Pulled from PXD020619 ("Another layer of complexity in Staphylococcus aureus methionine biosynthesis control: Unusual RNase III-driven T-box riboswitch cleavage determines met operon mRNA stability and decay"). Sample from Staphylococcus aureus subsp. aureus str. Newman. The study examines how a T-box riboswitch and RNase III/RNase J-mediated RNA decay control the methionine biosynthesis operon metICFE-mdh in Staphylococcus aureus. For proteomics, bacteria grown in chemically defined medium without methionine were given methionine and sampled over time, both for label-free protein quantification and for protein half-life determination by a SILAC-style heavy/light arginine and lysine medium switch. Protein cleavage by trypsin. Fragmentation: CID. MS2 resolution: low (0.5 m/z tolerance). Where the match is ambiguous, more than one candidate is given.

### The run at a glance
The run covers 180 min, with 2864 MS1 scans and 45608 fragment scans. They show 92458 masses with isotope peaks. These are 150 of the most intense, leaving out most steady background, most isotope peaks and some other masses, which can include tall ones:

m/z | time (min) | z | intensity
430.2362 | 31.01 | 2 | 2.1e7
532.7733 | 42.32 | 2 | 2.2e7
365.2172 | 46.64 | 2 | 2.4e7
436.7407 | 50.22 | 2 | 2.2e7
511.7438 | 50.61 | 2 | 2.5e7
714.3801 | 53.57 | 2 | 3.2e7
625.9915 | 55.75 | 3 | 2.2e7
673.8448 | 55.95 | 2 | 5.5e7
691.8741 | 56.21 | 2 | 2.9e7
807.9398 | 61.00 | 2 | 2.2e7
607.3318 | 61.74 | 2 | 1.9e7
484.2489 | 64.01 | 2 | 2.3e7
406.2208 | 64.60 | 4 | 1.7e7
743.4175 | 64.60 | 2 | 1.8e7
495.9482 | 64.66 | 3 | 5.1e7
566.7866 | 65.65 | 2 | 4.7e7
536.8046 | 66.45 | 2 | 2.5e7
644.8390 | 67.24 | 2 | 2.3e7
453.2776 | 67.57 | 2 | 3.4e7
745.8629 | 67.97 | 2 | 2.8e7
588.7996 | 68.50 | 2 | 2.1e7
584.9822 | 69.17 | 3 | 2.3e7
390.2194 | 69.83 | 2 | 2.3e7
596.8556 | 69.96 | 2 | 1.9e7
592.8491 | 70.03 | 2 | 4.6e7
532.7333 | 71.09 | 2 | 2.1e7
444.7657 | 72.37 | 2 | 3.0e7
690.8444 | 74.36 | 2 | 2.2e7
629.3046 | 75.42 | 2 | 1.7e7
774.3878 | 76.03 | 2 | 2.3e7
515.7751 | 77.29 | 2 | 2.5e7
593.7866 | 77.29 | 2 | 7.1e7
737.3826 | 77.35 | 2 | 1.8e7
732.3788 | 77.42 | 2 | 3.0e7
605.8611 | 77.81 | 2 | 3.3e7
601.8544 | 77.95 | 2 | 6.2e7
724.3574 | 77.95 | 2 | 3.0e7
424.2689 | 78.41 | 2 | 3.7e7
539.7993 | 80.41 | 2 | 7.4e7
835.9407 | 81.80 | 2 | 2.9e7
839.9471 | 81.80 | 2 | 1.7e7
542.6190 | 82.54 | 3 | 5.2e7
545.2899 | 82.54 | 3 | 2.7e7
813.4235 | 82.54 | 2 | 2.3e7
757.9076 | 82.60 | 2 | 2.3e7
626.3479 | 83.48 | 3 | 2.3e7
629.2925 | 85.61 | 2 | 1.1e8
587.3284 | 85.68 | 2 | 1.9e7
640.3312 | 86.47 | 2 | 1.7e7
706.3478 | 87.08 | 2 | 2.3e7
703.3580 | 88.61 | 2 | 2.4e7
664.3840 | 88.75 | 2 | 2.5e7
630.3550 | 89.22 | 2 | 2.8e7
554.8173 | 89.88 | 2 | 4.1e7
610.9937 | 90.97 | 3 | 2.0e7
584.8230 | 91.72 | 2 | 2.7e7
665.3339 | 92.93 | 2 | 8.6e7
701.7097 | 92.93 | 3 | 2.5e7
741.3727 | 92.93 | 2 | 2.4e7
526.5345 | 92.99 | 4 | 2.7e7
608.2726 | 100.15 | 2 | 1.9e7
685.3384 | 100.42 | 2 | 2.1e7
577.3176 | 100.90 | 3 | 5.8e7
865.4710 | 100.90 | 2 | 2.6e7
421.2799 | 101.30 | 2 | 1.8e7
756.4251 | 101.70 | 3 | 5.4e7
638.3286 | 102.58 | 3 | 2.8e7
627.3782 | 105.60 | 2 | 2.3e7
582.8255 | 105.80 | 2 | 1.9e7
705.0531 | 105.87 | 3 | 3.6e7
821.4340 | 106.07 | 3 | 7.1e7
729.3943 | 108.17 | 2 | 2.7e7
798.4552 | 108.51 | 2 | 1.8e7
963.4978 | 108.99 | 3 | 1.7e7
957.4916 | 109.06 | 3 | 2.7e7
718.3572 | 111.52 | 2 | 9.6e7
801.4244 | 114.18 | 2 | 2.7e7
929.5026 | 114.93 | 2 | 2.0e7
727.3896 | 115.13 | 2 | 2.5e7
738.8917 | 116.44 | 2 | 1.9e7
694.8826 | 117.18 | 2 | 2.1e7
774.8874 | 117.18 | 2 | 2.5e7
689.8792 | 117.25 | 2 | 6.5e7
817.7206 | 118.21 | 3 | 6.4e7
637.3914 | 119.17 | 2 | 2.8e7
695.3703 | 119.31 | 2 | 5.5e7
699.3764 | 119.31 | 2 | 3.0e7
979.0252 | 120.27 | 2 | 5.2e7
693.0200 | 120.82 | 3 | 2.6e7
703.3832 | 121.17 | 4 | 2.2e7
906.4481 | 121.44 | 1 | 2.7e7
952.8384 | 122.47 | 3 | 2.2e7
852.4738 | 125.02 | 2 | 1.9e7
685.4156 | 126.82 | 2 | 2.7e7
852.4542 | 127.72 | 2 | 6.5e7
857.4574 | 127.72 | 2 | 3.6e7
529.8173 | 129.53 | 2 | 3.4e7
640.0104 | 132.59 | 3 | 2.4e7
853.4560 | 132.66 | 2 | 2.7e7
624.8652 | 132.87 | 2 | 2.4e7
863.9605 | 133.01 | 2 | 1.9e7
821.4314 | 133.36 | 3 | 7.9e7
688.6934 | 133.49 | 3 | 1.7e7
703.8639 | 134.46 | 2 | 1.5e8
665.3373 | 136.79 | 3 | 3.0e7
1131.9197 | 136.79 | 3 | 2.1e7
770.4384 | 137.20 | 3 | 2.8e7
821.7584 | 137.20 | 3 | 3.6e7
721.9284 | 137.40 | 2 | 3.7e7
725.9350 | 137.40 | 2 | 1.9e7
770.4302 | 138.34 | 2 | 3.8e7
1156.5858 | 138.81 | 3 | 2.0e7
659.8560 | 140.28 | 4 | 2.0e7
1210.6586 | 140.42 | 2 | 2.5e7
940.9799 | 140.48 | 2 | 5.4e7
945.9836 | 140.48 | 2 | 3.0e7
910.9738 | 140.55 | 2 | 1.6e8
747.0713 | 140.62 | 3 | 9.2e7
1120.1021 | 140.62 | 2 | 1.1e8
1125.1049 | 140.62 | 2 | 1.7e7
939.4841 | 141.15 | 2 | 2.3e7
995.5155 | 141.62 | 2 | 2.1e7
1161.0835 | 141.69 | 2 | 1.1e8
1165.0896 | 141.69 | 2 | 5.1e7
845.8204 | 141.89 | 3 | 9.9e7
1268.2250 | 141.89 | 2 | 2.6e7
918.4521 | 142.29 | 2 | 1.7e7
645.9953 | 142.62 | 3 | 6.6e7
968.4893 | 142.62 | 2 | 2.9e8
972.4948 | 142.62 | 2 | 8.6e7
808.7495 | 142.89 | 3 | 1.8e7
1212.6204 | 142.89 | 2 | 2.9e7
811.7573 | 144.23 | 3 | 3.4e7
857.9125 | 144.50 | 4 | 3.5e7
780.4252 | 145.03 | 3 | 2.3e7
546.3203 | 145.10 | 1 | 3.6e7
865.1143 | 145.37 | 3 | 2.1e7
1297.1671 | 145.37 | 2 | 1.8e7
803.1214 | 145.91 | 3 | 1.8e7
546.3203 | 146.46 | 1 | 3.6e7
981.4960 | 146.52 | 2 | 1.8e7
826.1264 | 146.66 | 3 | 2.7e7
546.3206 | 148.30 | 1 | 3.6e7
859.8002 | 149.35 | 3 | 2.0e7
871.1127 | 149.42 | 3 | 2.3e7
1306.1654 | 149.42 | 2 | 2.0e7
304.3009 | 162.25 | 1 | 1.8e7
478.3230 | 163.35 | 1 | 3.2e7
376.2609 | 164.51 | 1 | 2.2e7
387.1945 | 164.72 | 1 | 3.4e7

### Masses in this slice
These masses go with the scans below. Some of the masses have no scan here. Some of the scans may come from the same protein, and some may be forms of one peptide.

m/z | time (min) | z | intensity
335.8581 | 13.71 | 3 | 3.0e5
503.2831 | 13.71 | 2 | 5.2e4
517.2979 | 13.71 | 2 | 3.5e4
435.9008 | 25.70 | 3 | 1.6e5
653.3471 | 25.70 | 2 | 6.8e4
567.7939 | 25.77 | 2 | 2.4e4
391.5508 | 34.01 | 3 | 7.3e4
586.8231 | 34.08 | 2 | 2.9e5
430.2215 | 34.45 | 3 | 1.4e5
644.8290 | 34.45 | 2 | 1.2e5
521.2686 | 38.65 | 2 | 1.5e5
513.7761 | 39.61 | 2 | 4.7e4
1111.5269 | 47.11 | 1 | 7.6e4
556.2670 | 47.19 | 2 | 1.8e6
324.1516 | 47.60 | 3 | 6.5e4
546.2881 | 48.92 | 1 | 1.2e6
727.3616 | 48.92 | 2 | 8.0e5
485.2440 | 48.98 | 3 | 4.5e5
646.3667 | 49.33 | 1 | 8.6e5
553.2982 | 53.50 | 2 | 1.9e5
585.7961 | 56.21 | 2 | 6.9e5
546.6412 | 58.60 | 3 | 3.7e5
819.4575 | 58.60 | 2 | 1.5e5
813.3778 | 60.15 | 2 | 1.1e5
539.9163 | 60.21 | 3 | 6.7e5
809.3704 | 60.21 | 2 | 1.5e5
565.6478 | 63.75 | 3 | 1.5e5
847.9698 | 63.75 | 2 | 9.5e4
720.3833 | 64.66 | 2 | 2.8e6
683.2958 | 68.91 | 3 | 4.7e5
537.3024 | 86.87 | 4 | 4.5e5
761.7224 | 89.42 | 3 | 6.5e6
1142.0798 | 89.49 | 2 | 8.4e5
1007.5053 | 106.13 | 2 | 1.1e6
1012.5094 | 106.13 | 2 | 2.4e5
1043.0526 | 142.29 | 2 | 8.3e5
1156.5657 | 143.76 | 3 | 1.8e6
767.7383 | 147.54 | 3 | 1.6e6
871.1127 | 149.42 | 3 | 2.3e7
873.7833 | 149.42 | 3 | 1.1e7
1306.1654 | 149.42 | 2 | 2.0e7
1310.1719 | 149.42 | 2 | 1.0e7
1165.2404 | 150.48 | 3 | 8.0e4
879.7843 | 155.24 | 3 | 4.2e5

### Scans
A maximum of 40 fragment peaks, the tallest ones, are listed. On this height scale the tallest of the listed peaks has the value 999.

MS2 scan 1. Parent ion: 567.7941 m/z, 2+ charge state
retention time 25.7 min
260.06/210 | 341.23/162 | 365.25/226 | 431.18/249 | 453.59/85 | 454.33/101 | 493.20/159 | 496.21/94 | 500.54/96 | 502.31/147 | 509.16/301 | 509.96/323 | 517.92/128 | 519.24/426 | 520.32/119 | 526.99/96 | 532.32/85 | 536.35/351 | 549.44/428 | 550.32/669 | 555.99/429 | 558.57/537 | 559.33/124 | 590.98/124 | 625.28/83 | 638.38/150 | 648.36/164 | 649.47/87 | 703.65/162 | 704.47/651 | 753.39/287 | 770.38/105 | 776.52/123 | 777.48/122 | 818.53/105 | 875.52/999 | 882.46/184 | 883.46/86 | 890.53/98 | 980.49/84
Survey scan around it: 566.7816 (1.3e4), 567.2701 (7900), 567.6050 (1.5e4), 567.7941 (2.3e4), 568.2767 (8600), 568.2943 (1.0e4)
Peaks accounted for:
y3: 365.25
y4: 493.20
y6: 704.47
y7: 818.53
y8: 875.52
y9 2+: 502.31
b2: 260.06
b4: 431.18
b7: 770.38
b9: 980.49
b6-NH3: 625.28
b7-NH3: 753.39
parent-H2O 2+: 558.57
ID: MQGNPNQPIK[Label:13C(6)15N(2)], probability 99%

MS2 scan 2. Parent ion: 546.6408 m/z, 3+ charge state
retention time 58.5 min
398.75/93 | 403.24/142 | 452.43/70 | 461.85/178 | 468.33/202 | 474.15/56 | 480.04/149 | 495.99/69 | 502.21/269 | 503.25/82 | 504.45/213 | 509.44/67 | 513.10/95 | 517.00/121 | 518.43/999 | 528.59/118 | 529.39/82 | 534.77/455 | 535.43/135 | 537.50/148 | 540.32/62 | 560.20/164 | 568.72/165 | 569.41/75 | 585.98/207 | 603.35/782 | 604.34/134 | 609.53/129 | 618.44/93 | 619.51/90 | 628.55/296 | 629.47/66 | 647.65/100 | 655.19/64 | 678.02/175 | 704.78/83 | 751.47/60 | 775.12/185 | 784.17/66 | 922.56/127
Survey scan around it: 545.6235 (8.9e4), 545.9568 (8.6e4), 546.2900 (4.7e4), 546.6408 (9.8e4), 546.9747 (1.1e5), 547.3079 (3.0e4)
Peaks accounted for:
y3: 403.24
y4: 502.21
y5: 603.35
y10 2+: 537.50
y11 2+: 585.98
b4: 468.33
b7: 751.47
b9: 922.56
b9 2+: 461.85
b10 2+: 518.43
b11 2+: 568.72
b12 2+: 618.44
b12-H2O 2+: 609.53
y4 M+1: 503.25
y5 M+1: 604.34
ID: VRLVPGEGNITVNNR, probability 99%

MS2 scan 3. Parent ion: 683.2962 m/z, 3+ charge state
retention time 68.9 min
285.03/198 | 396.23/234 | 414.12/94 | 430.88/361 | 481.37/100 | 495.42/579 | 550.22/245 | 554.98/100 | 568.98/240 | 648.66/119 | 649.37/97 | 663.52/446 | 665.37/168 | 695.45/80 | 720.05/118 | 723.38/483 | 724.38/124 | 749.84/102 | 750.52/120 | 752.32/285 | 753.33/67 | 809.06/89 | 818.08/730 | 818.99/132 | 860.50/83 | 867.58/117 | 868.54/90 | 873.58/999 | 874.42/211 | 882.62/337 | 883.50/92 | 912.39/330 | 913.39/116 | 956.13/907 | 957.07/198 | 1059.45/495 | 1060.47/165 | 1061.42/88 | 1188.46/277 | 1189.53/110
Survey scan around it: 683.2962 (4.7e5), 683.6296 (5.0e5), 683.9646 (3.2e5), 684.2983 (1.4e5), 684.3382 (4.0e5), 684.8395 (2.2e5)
Peaks accounted for:
y4: 550.22
y5: 665.37
y6: 752.32
y7: 912.39
y8: 1059.45
y9: 1188.46
y10 2+: 663.52
y11 2+: 720.05
y13 2+: 818.08
y14 2+: 882.62
y15 2+: 956.13
b2: 285.03
b3: 414.12
b6: 723.38
b7: 860.50
b7 2+: 430.88
b8 2+: 495.42
b9 2+: 568.98
b10 2+: 648.66
b12 2+: 749.84
y13-H2O 2+: 809.06
y14-H2O 2+: 873.58
b3-H2O: 396.23
b6 M+1: 724.38
y6 M+1: 753.33
y7 M+1: 913.39
y8 M+1: 1060.47
y9 M+1: 1189.53
ID: HFEPVIHEFC[Carbamidomethyl]SDC[Carbamidomethyl]QSR, probability 99%

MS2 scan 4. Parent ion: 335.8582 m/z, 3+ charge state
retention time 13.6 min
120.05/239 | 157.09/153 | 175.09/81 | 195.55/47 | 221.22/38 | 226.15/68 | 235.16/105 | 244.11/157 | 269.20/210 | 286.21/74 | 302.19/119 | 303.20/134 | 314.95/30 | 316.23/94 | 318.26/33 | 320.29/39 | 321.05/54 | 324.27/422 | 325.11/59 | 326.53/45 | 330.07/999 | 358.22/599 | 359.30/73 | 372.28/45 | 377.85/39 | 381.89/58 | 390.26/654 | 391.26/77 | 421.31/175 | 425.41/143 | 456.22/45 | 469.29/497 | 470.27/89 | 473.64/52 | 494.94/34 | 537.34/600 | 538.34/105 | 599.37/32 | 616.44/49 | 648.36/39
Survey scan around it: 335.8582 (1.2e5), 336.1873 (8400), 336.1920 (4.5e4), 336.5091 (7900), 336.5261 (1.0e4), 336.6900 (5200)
Peaks accounted for:
y1: 175.09
y2: 303.20
y3: 390.26
y4: 537.34
y4 2+: 269.20
y6 2+: 381.89
y7 2+: 425.41
b2: 244.11
b4: 469.29
b4 2+: 235.16
b5: 616.44
y1-H2O: 157.09
y2-NH3: 286.21
y3-H2O: 372.28
y5-NH3: 648.36
parent-H2O 3+: 330.07
imm. F: 120.05
y3 M+1: 391.26
b4 M+1: 470.27
y4 M+1: 538.34
ID: RSPQFSKR, probability 99%

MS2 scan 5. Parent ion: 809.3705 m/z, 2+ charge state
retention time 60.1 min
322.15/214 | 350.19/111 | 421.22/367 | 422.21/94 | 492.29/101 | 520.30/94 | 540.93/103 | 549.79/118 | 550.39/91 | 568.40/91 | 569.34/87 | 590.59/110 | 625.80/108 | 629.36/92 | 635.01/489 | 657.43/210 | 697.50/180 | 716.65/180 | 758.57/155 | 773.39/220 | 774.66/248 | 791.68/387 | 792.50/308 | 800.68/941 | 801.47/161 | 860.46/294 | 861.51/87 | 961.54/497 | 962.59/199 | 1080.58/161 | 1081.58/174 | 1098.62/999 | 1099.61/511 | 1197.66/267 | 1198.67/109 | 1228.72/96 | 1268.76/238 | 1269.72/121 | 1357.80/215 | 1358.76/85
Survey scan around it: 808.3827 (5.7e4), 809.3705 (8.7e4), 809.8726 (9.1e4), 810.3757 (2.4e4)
Peaks accounted for:
y6: 697.50
y7: 860.46
y8: 961.54
y9: 1098.62
y9 2+: 549.79
y10: 1197.66
y11: 1268.76
y11 2+: 635.01
y12 2+: 716.65
b2: 350.19
b3: 421.22
b4: 520.30
b5: 657.43
b6: 758.57
b10: 1228.72
b11: 1357.80
y9-H2O: 1080.58
y9-NH3: 1081.58
y9-H2O 2+: 540.93
y10-H2O 2+: 590.59
a2: 322.15
a4: 492.29
a5: 629.36
parent-H2O 2+: 800.68
b3 M+1: 422.21
y7 M+1: 861.51
y8 M+1: 962.59
y9 M+1: 1099.61
y10 M+1: 1198.67
y11 M+1: 1269.72
b11 M+1: 1358.76
ID: WYAVHTYSGYENK, probability 99%

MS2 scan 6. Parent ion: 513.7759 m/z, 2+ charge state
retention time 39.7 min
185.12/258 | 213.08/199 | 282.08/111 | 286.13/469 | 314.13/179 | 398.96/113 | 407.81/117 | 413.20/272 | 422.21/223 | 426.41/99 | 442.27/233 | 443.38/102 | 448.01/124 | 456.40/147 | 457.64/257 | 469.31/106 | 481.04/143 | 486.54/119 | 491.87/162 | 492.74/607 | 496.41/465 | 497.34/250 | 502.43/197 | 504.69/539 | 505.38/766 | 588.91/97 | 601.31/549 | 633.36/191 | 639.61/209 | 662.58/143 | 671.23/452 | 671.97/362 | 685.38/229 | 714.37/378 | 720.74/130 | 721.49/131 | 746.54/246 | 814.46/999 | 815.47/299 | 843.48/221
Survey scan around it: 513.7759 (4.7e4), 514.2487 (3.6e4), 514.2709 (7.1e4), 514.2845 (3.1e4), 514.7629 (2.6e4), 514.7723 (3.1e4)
Peaks accounted for:
y6: 685.38
y7: 814.46
y7 2+: 407.81
b2: 213.08
a3: 314.13
y1 or a2: 185.12
parent-H2O 2+: 504.69
y7 M+1: 815.47
ID: IVEGDQLSR[Label:13C(6)15N(4)], probability 98%

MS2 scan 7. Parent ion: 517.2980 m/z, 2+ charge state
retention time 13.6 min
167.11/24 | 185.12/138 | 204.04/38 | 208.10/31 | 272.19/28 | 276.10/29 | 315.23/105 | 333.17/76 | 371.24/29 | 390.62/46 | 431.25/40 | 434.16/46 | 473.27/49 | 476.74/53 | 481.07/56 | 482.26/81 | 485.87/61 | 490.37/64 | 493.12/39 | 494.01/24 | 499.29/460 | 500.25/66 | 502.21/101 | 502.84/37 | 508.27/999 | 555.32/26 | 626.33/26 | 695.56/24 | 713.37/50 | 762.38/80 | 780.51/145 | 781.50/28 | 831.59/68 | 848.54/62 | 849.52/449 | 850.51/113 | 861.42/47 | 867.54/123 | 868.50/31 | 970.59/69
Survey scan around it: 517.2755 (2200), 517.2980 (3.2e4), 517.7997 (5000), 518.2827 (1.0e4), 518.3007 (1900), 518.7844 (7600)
Peaks accounted for:
y1: 185.12
y4: 555.32
y6: 780.51
y7: 867.54
b5: 626.33
b6: 713.37
b7: 849.52
y1-H2O: 167.11
b7-H2O: 831.59
parent-H2O 2+: 508.27
y6 M+1: 781.50
y7 M+1: 868.50
ID: R[Label:13C(6)15N(4)]SPQFSK[Label:13C(6)15N(2)]R[Label:13C(6)15N(4)], probability 99%

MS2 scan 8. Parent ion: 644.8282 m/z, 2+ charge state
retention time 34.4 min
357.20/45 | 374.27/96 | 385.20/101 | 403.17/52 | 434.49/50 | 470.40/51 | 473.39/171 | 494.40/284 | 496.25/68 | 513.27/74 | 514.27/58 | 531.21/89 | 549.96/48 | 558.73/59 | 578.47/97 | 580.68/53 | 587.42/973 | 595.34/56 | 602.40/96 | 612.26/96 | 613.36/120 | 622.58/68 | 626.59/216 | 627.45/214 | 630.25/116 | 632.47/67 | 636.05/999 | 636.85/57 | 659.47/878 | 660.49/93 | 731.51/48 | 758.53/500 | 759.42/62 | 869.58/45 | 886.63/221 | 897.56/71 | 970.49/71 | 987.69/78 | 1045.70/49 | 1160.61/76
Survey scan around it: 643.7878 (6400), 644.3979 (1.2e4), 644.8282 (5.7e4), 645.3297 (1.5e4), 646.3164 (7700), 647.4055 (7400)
Peaks accounted for:
y3: 374.27
y4: 473.39
y5: 602.40
y6: 659.47
y7: 758.53
y8: 886.63
y9: 987.69
y9 2+: 494.40
y11 2+: 587.42
b4: 403.17
b5: 531.21
b6: 630.25
y3-NH3: 357.20
y8-NH3: 869.58
y11-H2O 2+: 578.47
b4-H2O: 385.20
b5-H2O: 513.27
b6-H2O: 612.26
b6-NH3: 613.36
b9-H2O: 897.56
parent-H2O 2+: 636.05
y6 M+1: 660.49
y7 M+1: 759.42
ID: N[Deamidated]GETQVGEVAKR, probability 99%

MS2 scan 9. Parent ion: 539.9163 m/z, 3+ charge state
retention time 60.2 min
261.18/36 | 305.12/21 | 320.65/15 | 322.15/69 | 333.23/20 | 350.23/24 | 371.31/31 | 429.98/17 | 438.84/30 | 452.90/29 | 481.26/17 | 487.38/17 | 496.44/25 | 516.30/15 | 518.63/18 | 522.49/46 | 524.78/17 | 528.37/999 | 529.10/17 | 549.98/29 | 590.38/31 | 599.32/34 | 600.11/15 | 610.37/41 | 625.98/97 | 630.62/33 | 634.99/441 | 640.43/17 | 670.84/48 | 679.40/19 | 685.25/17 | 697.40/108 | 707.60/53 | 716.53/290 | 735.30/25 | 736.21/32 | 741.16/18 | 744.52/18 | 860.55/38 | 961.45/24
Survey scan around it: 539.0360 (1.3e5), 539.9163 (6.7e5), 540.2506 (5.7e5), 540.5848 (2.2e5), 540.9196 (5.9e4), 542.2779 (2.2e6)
The same neutral mass as scan 5, in a different charge state and at about the same time. Recurring here: that scan's b2, y6, y7, y8, y9 2+, y11 2+ and y12 2+.
Peaks accounted for:
y2: 261.18
y5: 610.37
y6: 697.40
y7: 860.55
y8: 961.45
y9 2+: 549.98
y10 2+: 599.32
y11 2+: 634.99
y12 2+: 716.53
b2: 350.23
y10-H2O 2+: 590.38
y11-H2O 2+: 625.98
a2: 322.15
ID: WYAVHTYSGYENK, probability 99%

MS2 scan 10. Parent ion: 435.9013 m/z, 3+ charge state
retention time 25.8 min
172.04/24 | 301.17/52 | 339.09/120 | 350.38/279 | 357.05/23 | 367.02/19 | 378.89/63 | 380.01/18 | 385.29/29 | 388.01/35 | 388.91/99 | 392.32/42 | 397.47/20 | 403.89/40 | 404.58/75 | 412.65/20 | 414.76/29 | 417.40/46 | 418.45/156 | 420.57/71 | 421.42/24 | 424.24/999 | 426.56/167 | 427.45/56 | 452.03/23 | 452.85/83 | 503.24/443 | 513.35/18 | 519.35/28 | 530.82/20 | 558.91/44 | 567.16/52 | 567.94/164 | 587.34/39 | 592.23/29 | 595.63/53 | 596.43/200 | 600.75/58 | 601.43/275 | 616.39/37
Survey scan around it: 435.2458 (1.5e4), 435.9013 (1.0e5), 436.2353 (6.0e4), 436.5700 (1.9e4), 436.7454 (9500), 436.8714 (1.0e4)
Peaks accounted for:
y3: 392.32
y6 2+: 339.09
y7 2+: 388.91
y8 2+: 452.85
y9 2+: 503.24
y10 2+: 567.94
y11 2+: 596.43
b2: 172.04
b3: 301.17
ID: NGETQVGEVAK[Label:13C(6)15N(2)]R[Label:13C(6)15N(4)], probability 99%

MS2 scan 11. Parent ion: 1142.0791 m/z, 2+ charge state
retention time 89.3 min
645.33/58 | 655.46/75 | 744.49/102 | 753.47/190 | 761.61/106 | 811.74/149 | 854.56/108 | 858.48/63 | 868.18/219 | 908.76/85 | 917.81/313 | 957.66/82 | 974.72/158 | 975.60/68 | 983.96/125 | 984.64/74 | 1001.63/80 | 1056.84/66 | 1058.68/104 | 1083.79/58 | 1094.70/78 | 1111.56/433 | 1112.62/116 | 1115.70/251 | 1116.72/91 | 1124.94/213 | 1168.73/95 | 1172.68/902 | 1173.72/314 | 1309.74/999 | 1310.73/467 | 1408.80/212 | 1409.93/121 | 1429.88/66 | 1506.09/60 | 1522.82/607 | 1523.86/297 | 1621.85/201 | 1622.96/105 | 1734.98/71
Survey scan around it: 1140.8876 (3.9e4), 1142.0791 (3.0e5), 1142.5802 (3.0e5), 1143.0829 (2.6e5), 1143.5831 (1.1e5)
Peaks accounted for:
y7: 753.47
y8: 854.56
y9: 1001.63
y10: 1058.68
y11: 1115.70
y12: 1172.68
y13: 1309.74
y13 2+: 655.46
y14: 1408.80
y15: 1522.82
y16: 1621.85
y16 2+: 811.74
y17: 1734.98
y17 2+: 868.18
y18 2+: 917.81
y20 2+: 1056.84
b7: 761.61
b9: 974.72
b10: 1111.56
b11: 1168.73
b14: 1429.88
y9-NH3: 984.64
y18-H2O 2+: 908.76
b6-NH3: 645.33
b7-NH3: 744.49
b8-NH3: 858.48
b9-NH3: 957.66
b10-NH3: 1094.70
a10: 1083.79
b9 M+1: 975.60
b10 M+1: 1112.62
y11 M+1: 1116.72
y12 M+1: 1173.72
y13 M+1: 1310.73
y14 M+1: 1409.93
y15 M+1: 1523.86
y16 M+1: 1622.96
ID: GNYDVLVNVHGGGFTGQAQAIR[Label:13C(6)15N(4)], probability 99%

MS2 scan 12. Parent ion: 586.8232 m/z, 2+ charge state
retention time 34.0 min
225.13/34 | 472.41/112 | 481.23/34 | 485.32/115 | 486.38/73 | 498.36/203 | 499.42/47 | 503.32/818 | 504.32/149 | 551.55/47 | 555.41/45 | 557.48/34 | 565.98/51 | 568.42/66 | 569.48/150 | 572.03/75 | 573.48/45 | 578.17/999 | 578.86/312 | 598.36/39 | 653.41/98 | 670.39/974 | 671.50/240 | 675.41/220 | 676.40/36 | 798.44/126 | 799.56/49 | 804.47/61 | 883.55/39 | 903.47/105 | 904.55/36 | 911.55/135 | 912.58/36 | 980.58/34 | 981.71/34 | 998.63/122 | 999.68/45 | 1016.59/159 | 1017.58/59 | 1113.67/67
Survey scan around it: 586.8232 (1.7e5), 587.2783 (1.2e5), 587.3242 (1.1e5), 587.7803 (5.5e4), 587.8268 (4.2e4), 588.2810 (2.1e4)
Peaks accounted for:
y4: 503.32
y6: 675.41
y7: 804.47
y8: 903.47
y9: 1016.59
b4: 498.36
b5: 555.41
b6: 670.39
b7: 798.44
b8: 911.55
b9: 998.63
y4-H2O: 485.32
b4-NH3: 481.23
b6-NH3: 653.41
b9-H2O: 980.58
a8: 883.55
parent-H2O 2+: 578.17
b4 M+1: 499.42
y4 M+1: 504.32
b6 M+1: 671.50
y6 M+1: 676.40
b7 M+1: 799.56
y8 M+1: 904.55
b8 M+1: 912.58
b9 M+1: 999.68
y9 M+1: 1017.58
ID: RIVEGDQLSR, probability 99%

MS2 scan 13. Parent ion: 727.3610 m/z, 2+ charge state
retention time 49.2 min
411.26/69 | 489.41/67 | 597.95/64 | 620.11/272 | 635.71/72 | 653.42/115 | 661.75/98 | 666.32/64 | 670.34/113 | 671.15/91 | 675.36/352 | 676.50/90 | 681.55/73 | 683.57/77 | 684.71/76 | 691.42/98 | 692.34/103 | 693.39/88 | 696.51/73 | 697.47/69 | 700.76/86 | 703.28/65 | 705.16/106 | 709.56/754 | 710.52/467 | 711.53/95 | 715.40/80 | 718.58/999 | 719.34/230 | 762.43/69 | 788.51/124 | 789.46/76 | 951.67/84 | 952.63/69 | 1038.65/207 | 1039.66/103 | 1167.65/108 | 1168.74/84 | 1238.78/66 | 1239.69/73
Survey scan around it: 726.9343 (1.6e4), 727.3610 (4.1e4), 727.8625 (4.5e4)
Peaks accounted for:
y4: 489.41
y6: 675.36
y7: 788.51
y8: 951.67
y9: 1038.65
y10: 1167.65
y11: 1238.78
y11 2+: 620.11
y12 2+: 670.34
b6: 666.32
b7-NH3: 762.43
parent-H2O 2+: 718.58
y6 M+1: 676.50
y7 M+1: 789.46
y9 M+1: 1039.66
y10 M+1: 1168.74
ID: NTAESYLGEKVDK, probability 99%

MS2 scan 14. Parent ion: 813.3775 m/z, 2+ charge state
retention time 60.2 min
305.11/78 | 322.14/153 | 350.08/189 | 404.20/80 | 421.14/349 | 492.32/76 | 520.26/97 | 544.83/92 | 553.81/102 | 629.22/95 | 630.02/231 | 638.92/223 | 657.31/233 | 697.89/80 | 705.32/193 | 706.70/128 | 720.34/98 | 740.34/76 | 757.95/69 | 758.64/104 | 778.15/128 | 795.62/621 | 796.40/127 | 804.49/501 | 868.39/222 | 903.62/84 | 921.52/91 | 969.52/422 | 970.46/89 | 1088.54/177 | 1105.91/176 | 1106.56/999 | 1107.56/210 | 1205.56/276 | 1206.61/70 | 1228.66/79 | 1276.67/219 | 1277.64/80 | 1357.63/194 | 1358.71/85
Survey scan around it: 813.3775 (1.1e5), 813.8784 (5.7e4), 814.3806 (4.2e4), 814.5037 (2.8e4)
Compared with scan 9, this peptide measures about 8.01 Da heavier. Recurring here: that scan's b2. Moved by the same mass, divided by the ion's charge: scan 9's y6 to 705.32, y7 to 868.39, y8 to 969.52, y9 2+ to 553.81, y11 2+ to 638.92.
Peaks accounted for:
y6: 705.32
y7: 868.39
y8: 969.52
y9: 1106.56
y9 2+: 553.81
y10: 1205.56
y11: 1276.67
y11 2+: 638.92
y12 2+: 720.34
b2: 350.08
b3: 421.14
b4: 520.26
b5: 657.31
b7: 921.52
b10: 1228.66
b11: 1357.63
y9-H2O: 1088.54
y9-H2O 2+: 544.83
y11-H2O 2+: 630.02
b3-NH3: 404.20
b6-H2O: 740.34
a2: 322.14
a4: 492.32
parent-H2O 2+: 804.49
y8 M+1: 970.46
y9 M+1: 1107.56
y10 M+1: 1206.61
y11 M+1: 1277.64
b11 M+1: 1358.71
ID: WYAVHTYSGYENK[Label:13C(6)15N(2)], probability 99%

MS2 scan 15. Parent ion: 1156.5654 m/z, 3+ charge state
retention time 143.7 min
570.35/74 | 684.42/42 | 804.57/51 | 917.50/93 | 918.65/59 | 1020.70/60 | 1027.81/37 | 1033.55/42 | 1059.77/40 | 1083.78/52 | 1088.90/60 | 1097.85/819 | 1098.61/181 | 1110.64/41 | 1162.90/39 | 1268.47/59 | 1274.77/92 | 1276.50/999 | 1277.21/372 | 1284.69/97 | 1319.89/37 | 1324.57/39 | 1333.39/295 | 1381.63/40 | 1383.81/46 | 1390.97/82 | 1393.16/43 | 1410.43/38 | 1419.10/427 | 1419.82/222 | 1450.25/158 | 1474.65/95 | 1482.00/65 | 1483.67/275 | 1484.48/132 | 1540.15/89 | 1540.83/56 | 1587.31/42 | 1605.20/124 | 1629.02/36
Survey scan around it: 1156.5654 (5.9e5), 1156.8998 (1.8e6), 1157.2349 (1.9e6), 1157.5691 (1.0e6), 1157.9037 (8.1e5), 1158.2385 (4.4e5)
Peaks accounted for:
y5: 570.35
y6: 684.42
y11: 1284.69
y18 2+: 1020.70
y20 2+: 1097.85
y23 2+: 1276.50
y26 2+: 1419.10
y27 2+: 1483.67
y28 2+: 1540.15
b7: 804.57
b8: 917.50
b11: 1274.77
b20-H2O 2+: 1083.78
y27-H2O 2+ or y27-NH3 2+: 1474.65
b8 M+1: 918.65
ID: IFELEGDLPLFPGHGPYTTVDDEQLNPFLHG, probability 90%

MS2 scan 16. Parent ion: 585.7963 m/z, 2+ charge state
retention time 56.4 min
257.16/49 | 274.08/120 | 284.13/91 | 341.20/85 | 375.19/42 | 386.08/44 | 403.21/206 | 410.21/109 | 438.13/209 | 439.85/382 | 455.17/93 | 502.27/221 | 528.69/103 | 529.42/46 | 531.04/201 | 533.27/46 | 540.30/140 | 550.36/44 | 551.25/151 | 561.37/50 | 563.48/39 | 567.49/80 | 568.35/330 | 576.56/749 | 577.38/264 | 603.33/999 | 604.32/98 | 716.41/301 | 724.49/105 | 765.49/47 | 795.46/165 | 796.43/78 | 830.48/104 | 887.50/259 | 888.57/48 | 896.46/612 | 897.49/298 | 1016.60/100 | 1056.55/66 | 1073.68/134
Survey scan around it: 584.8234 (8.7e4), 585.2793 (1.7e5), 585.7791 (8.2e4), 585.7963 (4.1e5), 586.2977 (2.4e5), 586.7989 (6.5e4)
Against scan 2, this peptide measures about 467.32 Da lighter. The peaks in common include that scan's y3, y4 and y5. Shifted by that mass: that scan's b7 to 284.13 (b3 here), b9 to 455.17 (b5 here).
Peaks accounted for:
y3: 403.21
y4: 502.27
y5: 603.33
y6: 716.41
y7: 830.48
y8: 887.50
y9: 1016.60
y10: 1073.68
b3: 284.13
b4: 341.20
b5: 455.17
b6: 568.35
y3-NH3: 386.08
y10-NH3: 1056.55
b5-NH3: 438.13
b6-H2O: 550.36
b6-NH3: 551.25
a6: 540.30
parent-H2O 2+: 576.56
y5 M+1: 604.32
y8 M+1: 888.57
ID: PGEGNITVNNR, probability 99%

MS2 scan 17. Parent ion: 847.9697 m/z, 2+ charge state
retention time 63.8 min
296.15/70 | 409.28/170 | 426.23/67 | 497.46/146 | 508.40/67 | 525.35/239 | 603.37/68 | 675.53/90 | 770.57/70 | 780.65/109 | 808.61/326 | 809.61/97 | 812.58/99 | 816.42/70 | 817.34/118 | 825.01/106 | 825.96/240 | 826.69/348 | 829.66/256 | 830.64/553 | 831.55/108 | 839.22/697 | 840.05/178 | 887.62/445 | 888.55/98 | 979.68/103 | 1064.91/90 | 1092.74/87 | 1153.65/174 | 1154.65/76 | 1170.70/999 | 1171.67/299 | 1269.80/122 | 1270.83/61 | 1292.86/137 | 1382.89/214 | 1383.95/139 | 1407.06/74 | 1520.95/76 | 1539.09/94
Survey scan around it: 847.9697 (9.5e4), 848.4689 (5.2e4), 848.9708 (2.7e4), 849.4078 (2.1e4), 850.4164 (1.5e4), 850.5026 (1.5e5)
Relative to scan 2, this peptide measures about 57.02 Da heavier. The peaks in common include scan 2's y5. Moved by the same mass: scan 2's b4 to 525.35, b7 to 808.61, b9 to 979.68.
Peaks accounted for:
y5: 603.37
y7: 830.64
y8: 887.62
y11: 1170.70
y12: 1269.80
y13: 1382.89
y14: 1539.09
b3: 426.23
b4: 525.35
b7: 808.61
b9: 979.68
b10: 1092.74
b12: 1292.86
b13: 1407.06
y7-H2O: 812.58
y11-NH3: 1153.65
b2-NH3: 296.15
b3-NH3: 409.28
b4-NH3: 508.40
a4: 497.46
parent-H2O 2+: 839.22
b7 M+1: 809.61
y7 M+1: 831.55
y8 M+1: 888.55
y11-NH3 M+1: 1154.65
y11 M+1: 1171.67
y12 M+1: 1270.83
y13 M+1: 1383.95
ID: [Carbamidomethyl]-VRLVPGEGNITVNNR, probability 85%

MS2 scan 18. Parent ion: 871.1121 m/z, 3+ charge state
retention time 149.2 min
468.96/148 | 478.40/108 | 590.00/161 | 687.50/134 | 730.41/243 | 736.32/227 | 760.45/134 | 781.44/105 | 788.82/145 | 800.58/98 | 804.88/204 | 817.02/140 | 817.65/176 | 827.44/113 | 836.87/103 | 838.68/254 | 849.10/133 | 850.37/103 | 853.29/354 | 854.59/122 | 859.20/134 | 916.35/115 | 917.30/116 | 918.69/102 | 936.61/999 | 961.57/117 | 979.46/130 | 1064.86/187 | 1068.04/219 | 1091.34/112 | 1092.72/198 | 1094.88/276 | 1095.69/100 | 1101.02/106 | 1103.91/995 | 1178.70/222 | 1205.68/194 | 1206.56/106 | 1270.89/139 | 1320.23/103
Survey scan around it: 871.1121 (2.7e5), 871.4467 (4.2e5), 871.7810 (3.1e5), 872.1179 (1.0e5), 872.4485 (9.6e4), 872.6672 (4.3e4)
Peaks accounted for:
y4: 478.40
y8: 936.61
y8 2+: 468.96
y10: 1178.70
y10 2+: 590.00
y13 2+: 760.45
y14 2+: 817.02
y16 2+: 917.30
y19 2+: 1103.91
b8: 979.46
b9: 1092.72
b10: 1205.68
b14 2+: 838.68
b18 2+: 1068.04
b8-H2O: 961.57
b10 M+1: 1206.56
ID: EYLPFESLILDLNQPFDVTETK, probability 90%

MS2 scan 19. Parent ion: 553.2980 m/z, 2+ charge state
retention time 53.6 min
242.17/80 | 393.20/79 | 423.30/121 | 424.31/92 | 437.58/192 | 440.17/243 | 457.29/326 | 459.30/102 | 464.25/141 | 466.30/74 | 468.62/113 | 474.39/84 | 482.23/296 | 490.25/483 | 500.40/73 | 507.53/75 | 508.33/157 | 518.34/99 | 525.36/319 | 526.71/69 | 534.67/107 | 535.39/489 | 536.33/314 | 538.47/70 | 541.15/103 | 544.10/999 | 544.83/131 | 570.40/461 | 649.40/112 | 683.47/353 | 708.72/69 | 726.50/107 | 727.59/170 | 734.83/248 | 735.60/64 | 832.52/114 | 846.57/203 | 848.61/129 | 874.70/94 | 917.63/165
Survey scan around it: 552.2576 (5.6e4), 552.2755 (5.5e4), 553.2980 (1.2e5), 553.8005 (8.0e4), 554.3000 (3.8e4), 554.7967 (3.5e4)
Peaks accounted for:
y4: 457.29
y5: 570.40
y6: 683.47
y7: 846.57
y8: 917.63
y8 2+: 459.30
b4: 423.30
b6: 649.40
b3-H2O: 242.17
b5-H2O: 518.34
a5: 508.33
parent-H2O 2+: 544.10
ID: STAYLINASR[Label:13C(6)15N(4)], probability 99%

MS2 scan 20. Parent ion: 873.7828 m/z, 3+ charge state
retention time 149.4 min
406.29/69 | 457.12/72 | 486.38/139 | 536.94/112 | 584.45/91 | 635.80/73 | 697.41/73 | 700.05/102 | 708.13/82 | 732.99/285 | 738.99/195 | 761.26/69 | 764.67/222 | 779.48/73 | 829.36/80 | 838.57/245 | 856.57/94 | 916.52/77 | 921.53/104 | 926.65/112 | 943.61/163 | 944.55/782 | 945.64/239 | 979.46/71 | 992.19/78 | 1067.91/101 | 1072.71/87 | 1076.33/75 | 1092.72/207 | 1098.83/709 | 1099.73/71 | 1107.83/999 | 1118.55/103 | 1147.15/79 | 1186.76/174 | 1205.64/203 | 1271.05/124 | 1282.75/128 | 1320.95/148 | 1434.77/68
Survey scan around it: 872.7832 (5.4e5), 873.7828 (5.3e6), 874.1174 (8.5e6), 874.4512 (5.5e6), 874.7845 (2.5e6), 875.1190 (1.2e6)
Against scan 18, this peptide measures about 8.01 Da heavier. Shared peaks include that scan's b8, b9, b10 and b18 2+. Shifted by that mass, divided by the ion's charge: scan 18's y4 to 486.38, y8 to 944.55, y10 to 1186.76, y13 2+ to 764.67, y19 2+ to 1107.83.
Peaks accounted for:
y4: 486.38
y8: 944.55
y9: 1072.71
y9 2+: 536.94
y10: 1186.76
y12 2+: 708.13
y13 2+: 764.67
y19 2+: 1107.83
b3: 406.29
b6: 779.48
b8: 979.46
b9: 1092.72
b10: 1205.64
b11: 1320.95
b18 2+: 1067.91
b19 2+: 1118.55
y8-H2O: 926.65
y11-NH3: 1282.75
y19-H2O 2+: 1098.83
b14 2+ or a7: 838.57
y8 M+1: 945.64
ID: EYLPFESLILDLNQPFDVTETK[Label:13C(6)15N(2)], probability 99%

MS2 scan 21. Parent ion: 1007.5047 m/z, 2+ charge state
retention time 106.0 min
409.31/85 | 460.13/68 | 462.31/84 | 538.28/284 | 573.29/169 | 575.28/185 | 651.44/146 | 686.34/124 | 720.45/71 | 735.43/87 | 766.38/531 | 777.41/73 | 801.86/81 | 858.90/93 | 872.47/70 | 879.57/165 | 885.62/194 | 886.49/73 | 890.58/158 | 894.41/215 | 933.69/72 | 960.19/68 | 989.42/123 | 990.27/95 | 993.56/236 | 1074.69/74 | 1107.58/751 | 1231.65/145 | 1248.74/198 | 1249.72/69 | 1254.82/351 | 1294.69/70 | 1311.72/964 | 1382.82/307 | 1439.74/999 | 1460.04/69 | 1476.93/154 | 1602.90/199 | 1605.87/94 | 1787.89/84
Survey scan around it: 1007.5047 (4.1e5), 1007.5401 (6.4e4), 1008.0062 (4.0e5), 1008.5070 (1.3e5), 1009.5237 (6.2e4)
Peaks accounted for:
y3: 409.31
y4: 538.28
y5: 651.44
y6: 766.38
y7: 879.57
y8: 993.56
y9: 1107.58
y10: 1254.82
y11: 1311.72
y12: 1382.82
y13: 1439.74
y13 2+: 720.45
y14: 1602.90
y14 2+: 801.86
y15 2+: 858.90
y16: 1787.89
y16 2+: 894.41
b5: 575.28
b12: 1248.74
b14: 1476.93
b15: 1605.87
y11-NH3: 1294.69
y16-H2O 2+: 885.62
b7-NH3: 686.34
b9-NH3: 890.58
b12-NH3: 1231.65
b12 M+1: 1249.72
ID: IIANYGAGFNNIDIEYAR, probability 99%

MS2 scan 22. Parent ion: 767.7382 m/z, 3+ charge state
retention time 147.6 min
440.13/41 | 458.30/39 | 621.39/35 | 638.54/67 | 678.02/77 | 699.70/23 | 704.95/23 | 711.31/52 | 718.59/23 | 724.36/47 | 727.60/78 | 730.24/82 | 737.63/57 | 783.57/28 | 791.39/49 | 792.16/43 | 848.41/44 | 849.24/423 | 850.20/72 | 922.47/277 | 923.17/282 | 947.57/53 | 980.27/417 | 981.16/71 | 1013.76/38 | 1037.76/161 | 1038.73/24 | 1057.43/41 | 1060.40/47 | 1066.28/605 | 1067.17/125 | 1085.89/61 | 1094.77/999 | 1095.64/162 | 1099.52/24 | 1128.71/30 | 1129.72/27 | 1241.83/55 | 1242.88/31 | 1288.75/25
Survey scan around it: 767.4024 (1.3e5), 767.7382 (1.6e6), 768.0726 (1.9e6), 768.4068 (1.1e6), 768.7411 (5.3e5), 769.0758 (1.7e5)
Peaks accounted for:
y5: 638.54
y6: 737.63
y8: 1013.76
y9: 1128.71
y10: 1241.83
y11 2+: 678.02
y12 2+: 727.60
y14 2+: 849.24
y15 2+: 922.47
y16 2+: 980.27
y17 2+: 1037.76
y18 2+: 1066.28
y19 2+: 1094.77
y19 3+: 730.24
b5: 458.30
b8: 848.41
b9: 947.57
b10: 1060.40
b12: 1288.75
y9 M+1: 1129.72
y10 M+1: 1242.88
ID: LGGDDFDQVIIDYLVAEFK[Label:13C(6)15N(2)]K[Label:13C(6)15N(2)], probability 99%

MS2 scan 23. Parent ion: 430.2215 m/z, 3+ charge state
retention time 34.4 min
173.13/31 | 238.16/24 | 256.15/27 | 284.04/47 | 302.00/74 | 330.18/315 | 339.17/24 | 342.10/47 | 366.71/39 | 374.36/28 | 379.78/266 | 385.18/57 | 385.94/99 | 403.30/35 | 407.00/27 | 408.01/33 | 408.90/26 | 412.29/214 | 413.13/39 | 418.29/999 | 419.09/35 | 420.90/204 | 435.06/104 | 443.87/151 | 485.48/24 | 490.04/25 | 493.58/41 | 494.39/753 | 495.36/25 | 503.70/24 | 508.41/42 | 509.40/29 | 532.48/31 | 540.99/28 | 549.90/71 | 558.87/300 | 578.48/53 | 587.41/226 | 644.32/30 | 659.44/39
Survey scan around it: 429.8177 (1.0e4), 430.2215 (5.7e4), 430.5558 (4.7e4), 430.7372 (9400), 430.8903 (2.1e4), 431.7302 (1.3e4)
Same neutral mass as scan 8, at another charge and at about the same time. The peaks in common include scan 8's b4, y3, y6, y9 2+ and y11 2+.
Peaks accounted for:
y3: 374.36
y6: 659.44
y7 2+: 379.78
y8 2+: 443.87
y9 2+: 494.39
y10 2+: 558.87
y11 2+: 587.41
b2: 173.13
b4: 403.30
y8-H2O 2+: 435.06
b4-H2O: 385.18
y6 2+ or y9 3+: 330.18
ID: N[Deamidated]GETQVGEVAKR, probability 99%

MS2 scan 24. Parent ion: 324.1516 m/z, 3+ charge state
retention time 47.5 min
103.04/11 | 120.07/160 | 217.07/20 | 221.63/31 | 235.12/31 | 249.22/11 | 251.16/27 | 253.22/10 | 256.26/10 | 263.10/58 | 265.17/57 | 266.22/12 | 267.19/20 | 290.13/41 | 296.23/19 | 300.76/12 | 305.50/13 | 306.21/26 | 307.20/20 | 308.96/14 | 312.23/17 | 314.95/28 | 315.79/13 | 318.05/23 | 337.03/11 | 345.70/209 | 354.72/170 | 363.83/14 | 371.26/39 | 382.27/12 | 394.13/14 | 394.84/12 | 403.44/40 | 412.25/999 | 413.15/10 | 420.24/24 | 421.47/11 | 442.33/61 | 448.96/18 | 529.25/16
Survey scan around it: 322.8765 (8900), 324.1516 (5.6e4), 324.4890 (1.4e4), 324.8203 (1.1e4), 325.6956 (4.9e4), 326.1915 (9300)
Peaks accounted for:
y2: 371.26
y3: 442.33
y3 2+: 221.63
y4 2+: 290.13
y5 2+: 354.72
y6 2+: 412.25
b2: 263.10
b4 2+: 265.17
y5-H2O 2+: 345.70
a2: 235.12
imm. F: 120.07
ID: FDEHAWR[Label:13C(6)15N(4)], probability 99%

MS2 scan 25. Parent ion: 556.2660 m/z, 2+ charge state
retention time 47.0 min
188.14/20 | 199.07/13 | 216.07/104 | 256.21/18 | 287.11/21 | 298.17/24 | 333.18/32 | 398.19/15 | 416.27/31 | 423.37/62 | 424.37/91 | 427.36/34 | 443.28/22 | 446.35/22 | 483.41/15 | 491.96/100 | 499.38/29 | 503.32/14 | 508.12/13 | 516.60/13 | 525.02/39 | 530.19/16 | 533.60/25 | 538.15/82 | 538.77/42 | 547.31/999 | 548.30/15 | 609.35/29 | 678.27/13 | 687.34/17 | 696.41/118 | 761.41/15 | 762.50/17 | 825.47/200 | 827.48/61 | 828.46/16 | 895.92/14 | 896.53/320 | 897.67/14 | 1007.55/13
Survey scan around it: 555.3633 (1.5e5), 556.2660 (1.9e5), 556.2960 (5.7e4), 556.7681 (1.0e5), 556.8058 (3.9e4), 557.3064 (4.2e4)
Against scan 13, this peptide measures about 342.19 Da lighter. Shifted by that mass: scan 13's y6 to 333.18 (y3 here), y7 to 446.35 (y4 here), y8 to 609.35 (y5 here), y9 to 696.41 (y6 here), y10 to 825.47 (y7 here).
Peaks accounted for:
y3: 333.18
y4: 446.35
y5: 609.35
y6: 696.41
y7: 825.47
y8: 896.53
y9 2+: 499.38
b2: 216.07
b3: 287.11
b4: 416.27
b7-H2O: 761.41
parent-H2O 2+: 547.31
y8 M+1: 897.67
ID: NTAESYLGEK, probability 99%

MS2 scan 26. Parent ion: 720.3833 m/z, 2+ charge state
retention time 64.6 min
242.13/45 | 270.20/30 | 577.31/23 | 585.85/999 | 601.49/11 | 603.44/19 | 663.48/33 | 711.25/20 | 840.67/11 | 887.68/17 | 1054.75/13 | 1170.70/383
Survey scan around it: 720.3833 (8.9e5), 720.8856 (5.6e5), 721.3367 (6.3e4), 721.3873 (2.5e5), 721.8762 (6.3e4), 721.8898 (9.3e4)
Peaks accounted for:
y5: 603.44
y11: 1170.70
y11 2+: 585.85
b2: 270.20
a2: 242.13
parent-H2O 2+: 711.25
ID: [Carbamidomethyl]-LVPGEGNITVNNR, probability 35%

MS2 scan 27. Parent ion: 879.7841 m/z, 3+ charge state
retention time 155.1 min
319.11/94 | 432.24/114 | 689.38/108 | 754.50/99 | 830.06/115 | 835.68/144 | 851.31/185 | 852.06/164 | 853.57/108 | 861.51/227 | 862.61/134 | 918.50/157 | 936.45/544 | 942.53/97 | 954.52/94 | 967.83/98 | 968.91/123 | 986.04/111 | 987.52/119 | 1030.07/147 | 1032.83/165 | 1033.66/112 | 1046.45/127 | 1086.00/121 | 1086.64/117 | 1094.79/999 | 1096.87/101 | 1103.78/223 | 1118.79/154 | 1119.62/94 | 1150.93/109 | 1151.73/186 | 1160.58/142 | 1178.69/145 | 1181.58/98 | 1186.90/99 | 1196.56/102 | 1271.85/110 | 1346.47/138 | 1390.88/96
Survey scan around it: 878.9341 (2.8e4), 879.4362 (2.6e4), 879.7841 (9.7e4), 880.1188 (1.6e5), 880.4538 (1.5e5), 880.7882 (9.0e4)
Peaks accounted for:
y8: 936.45
y10: 1178.69
y19 2+: 1103.78
b2: 319.11
b3: 432.24
b9: 1118.79
y8-H2O: 918.50
y19-H2O 2+: 1094.79
b8-H2O: 987.52
b20-H2O 2+: 1186.90
y10-H2O or y20 2+: 1160.58
b9 M+1: 1119.62
ID: [Delta:H(2)C(2)]-EYLPFESLILDLNQPFDVTETK, probability 40%

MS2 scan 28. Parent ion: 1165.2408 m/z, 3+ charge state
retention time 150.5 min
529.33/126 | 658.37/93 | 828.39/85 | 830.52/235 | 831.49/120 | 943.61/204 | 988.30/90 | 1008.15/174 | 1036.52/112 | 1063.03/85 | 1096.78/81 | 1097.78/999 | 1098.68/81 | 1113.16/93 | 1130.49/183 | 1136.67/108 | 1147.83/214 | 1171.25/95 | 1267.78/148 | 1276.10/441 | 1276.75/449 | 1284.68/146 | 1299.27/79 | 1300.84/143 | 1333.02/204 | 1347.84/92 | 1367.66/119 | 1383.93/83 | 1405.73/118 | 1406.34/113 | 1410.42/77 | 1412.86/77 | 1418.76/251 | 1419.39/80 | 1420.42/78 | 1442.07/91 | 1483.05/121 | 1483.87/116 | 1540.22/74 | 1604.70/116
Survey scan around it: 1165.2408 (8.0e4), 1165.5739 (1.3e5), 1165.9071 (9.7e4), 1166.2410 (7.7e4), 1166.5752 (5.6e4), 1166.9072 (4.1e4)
Peaks accounted for:
y11: 1284.68
y20 2+: 1097.78
y21 2+: 1171.25
y23 2+: 1276.10
y24 2+: 1333.02
y26 2+: 1418.76
y28 2+: 1540.22
y29 2+: 1604.70
b4: 529.33
b5: 658.37
b7: 830.52
b8: 943.61
b11: 1300.84
b25 2+: 1405.73
b20-H2O 2+: 1096.78
b7 M+1: 831.49
ID: [Delta:H(2)C(2)]-IFELEGDLPLFPGHGPYTTVDDEQLNPFLHG, probability 40%

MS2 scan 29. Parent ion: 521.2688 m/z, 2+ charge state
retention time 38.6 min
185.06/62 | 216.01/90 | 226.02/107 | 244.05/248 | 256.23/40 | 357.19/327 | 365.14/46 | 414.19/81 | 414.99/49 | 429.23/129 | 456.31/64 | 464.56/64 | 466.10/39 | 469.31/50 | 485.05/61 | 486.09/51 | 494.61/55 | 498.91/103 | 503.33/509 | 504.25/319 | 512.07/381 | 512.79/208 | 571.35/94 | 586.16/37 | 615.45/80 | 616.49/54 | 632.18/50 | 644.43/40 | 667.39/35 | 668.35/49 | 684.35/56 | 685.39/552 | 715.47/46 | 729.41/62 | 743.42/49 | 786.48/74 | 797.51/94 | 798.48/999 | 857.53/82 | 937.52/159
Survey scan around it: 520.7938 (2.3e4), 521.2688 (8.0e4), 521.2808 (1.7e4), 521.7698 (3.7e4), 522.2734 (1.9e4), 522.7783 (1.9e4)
Peaks accounted for:
y2: 256.23
y4: 456.31
y5: 571.35
y6: 685.39
y7: 798.48
b2: 244.05
b5: 586.16
b7: 786.48
b2-H2O: 226.02
a2: 216.01
b3 or y3: 357.19
parent-H2O 2+: 512.07
ID: NELNDVTTK[Label:13C(6)15N(2)], probability 99%

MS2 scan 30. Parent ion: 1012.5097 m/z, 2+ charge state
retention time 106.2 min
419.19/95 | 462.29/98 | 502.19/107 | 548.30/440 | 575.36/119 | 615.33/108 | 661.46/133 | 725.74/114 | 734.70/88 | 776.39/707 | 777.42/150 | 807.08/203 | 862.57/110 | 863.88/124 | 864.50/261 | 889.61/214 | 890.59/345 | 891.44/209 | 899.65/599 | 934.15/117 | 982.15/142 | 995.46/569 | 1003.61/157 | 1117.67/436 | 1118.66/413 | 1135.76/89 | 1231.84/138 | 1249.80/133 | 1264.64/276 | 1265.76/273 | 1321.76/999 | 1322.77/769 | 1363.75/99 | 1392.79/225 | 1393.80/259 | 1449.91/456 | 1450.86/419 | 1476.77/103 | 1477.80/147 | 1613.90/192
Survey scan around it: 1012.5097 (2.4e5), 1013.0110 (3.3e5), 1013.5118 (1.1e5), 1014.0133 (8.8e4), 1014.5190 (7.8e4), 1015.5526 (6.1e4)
Compared with scan 21, the neutral mass is about 10.01 Da heavier. Shared peaks include that scan's b5 and b14. Shifted by that mass: that scan's y3 to 419.19, y4 to 548.30, y5 to 661.46, y6 to 776.39, y7 to 889.61.
Peaks accounted for:
y3: 419.19
y4: 548.30
y5: 661.46
y6: 776.39
y7: 889.61
y9: 1117.67
y10: 1264.64
y11: 1321.76
y12: 1392.79
y13: 1449.91
y13 2+: 725.74
y14 2+: 807.08
y15 2+: 863.88
y16 2+: 899.65
b5: 575.36
b11: 1135.76
b13: 1363.75
b14: 1476.77
b6-NH3: 615.33
y16-H2O 2+ or b9-NH3: 890.59
y6 M+1: 777.42
y10 M+1: 1265.76
y11 M+1: 1322.77
y13 M+1: 1450.86
ID: IIANYGAGFNNIDIEYAR[Label:13C(6)15N(4)], probability 99%

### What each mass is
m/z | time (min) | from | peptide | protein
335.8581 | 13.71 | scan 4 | RSPQFSKR | rpsI
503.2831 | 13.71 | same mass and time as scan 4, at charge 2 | RSPQFSKR | rpsI
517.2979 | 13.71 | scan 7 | R[Label:13C(6)15N(4)]SPQFSK[Label:13C(6)15N(2)]R[Label:13C(6)15N(4)] | rpsI
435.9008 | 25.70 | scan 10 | NGETQVGEVAK[Label:13C(6)15N(2)]R[Label:13C(6)15N(4)] | dnaK
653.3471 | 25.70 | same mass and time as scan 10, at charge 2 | NGETQVGEVAK[Label:13C(6)15N(2)]R[Label:13C(6)15N(4)] | dnaK
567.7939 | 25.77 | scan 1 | MQGNPNQPIK[Label:13C(6)15N(2)] | hisS
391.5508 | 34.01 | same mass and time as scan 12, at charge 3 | RIVEGDQLSR | SAV2305
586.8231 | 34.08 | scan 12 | RIVEGDQLSR | SAV2305
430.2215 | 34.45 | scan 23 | N[Deamidated]GETQVGEVAKR | dnaK
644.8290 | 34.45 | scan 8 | N[Deamidated]GETQVGEVAKR | dnaK
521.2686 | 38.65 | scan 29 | NELNDVTTK[Label:13C(6)15N(2)] | pabC
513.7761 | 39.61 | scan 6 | IVEGDQLSR[Label:13C(6)15N(4)] | SAV2305
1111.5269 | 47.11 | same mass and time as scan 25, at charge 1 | NTAESYLGEK | dnaK
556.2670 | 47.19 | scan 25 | NTAESYLGEK | dnaK
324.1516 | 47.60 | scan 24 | FDEHAWR[Label:13C(6)15N(4)] | pabC
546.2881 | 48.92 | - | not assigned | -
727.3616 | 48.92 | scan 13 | NTAESYLGEKVDK | dnaK
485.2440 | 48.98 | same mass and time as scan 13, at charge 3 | NTAESYLGEKVDK | dnaK
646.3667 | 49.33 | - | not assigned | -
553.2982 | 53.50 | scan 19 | STAYLINASR[Label:13C(6)15N(4)] | a variant or close relative of SAV2305
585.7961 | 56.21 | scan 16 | PGEGNITVNNR | rpsI
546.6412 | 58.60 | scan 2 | VRLVPGEGNITVNNR | rpsI
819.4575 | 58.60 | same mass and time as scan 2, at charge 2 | VRLVPGEGNITVNNR | rpsI
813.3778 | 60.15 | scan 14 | WYAVHTYSGYENK[Label:13C(6)15N(2)] | nusG
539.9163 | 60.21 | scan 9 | WYAVHTYSGYENK | nusG
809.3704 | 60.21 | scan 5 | WYAVHTYSGYENK | nusG
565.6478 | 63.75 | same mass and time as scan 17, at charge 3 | [Carbamidomethyl]-VRLVPGEGNITVNNR | rpsI
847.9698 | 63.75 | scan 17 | [Carbamidomethyl]-VRLVPGEGNITVNNR | rpsI
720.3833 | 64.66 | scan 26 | [Carbamidomethyl]-LVPGEGNITVNNR (only a guess) | rpsI, if the peptide is right
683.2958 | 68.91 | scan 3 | HFEPVIHEFC[Carbamidomethyl]SDC[Carbamidomethyl]QSR | hisS
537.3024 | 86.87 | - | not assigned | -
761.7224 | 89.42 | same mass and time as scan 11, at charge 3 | GNYDVLVNVHGGGFTGQAQAIR[Label:13C(6)15N(4)] | rpsI
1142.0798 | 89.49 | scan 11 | GNYDVLVNVHGGGFTGQAQAIR[Label:13C(6)15N(4)] | rpsI
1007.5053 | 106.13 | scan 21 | IIANYGAGFNNIDIEYAR | SAV2305
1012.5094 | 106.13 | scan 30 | IIANYGAGFNNIDIEYAR[Label:13C(6)15N(4)] | SAV2305
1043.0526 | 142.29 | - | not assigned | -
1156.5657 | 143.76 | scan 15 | IFELEGDLPLFPGHGPYTTVDDEQLNPFLHG | Metallo-beta-lactamase superfamily protein (A0A0H3KGQ4)
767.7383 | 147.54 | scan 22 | LGGDDFDQVIIDYLVAEFK[Label:13C(6)15N(2)]K[Label:13C(6)15N(2)] | dnaK
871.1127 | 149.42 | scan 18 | EYLPFESLILDLNQPFDVTETK | rpsI
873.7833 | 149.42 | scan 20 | EYLPFESLILDLNQPFDVTETK[Label:13C(6)15N(2)] | rpsI
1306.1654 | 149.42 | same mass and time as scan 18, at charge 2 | EYLPFESLILDLNQPFDVTETK | rpsI
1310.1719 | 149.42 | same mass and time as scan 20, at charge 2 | EYLPFESLILDLNQPFDVTETK[Label:13C(6)15N(2)] | rpsI
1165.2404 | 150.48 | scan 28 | [Delta:H(2)C(2)]-IFELEGDLPLFPGHGPYTTVDDEQLNPFLHG (only a guess) | Metallo-beta-lactamase superfamily protein (A0A0H3KGQ4), if the peptide is right
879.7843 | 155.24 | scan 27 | [Delta:H(2)C(2)]-EYLPFESLILDLNQPFDVTETK (only a guess) | rpsI, if the peptide is right

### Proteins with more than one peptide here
- Scans 1 and 3: 2 peptides of Histidine--tRNA ligase (hisS, A6QHH3). These scans cover residues 94-103 and 182-197 of its 420 residues.
- Scans 2, 4, 7, 11, 16, 17, 18 and 20: 5 peptides of Small ribosomal subunit protein uS9 (rpsI, A6QJ59). These scans cover residues 19-33, 37-80 and 123-130 of its 130 residues. Scans 26 and 27 may belong here too.
- Scans 6, 12, 19, 21 and 30: 4 peptides of Putative 2-hydroxyacid dehydrogenase SAV2305 (SAV2305, Q99RW8) or of its close relatives.
- Scans 8, 10, 13, 22, 23 and 25: 4 peptides of Chaperone protein DnaK (dnaK, A6QHC3). These scans cover residues 44-55, 99-111 and 197-216 of its 610 residues.
- Scans 24 and 29: 2 peptides of 4-amino-4-deoxychorismate lyase (pabC, A0A0H3KBG6). These scans cover residues 35-50 of its 202 residues.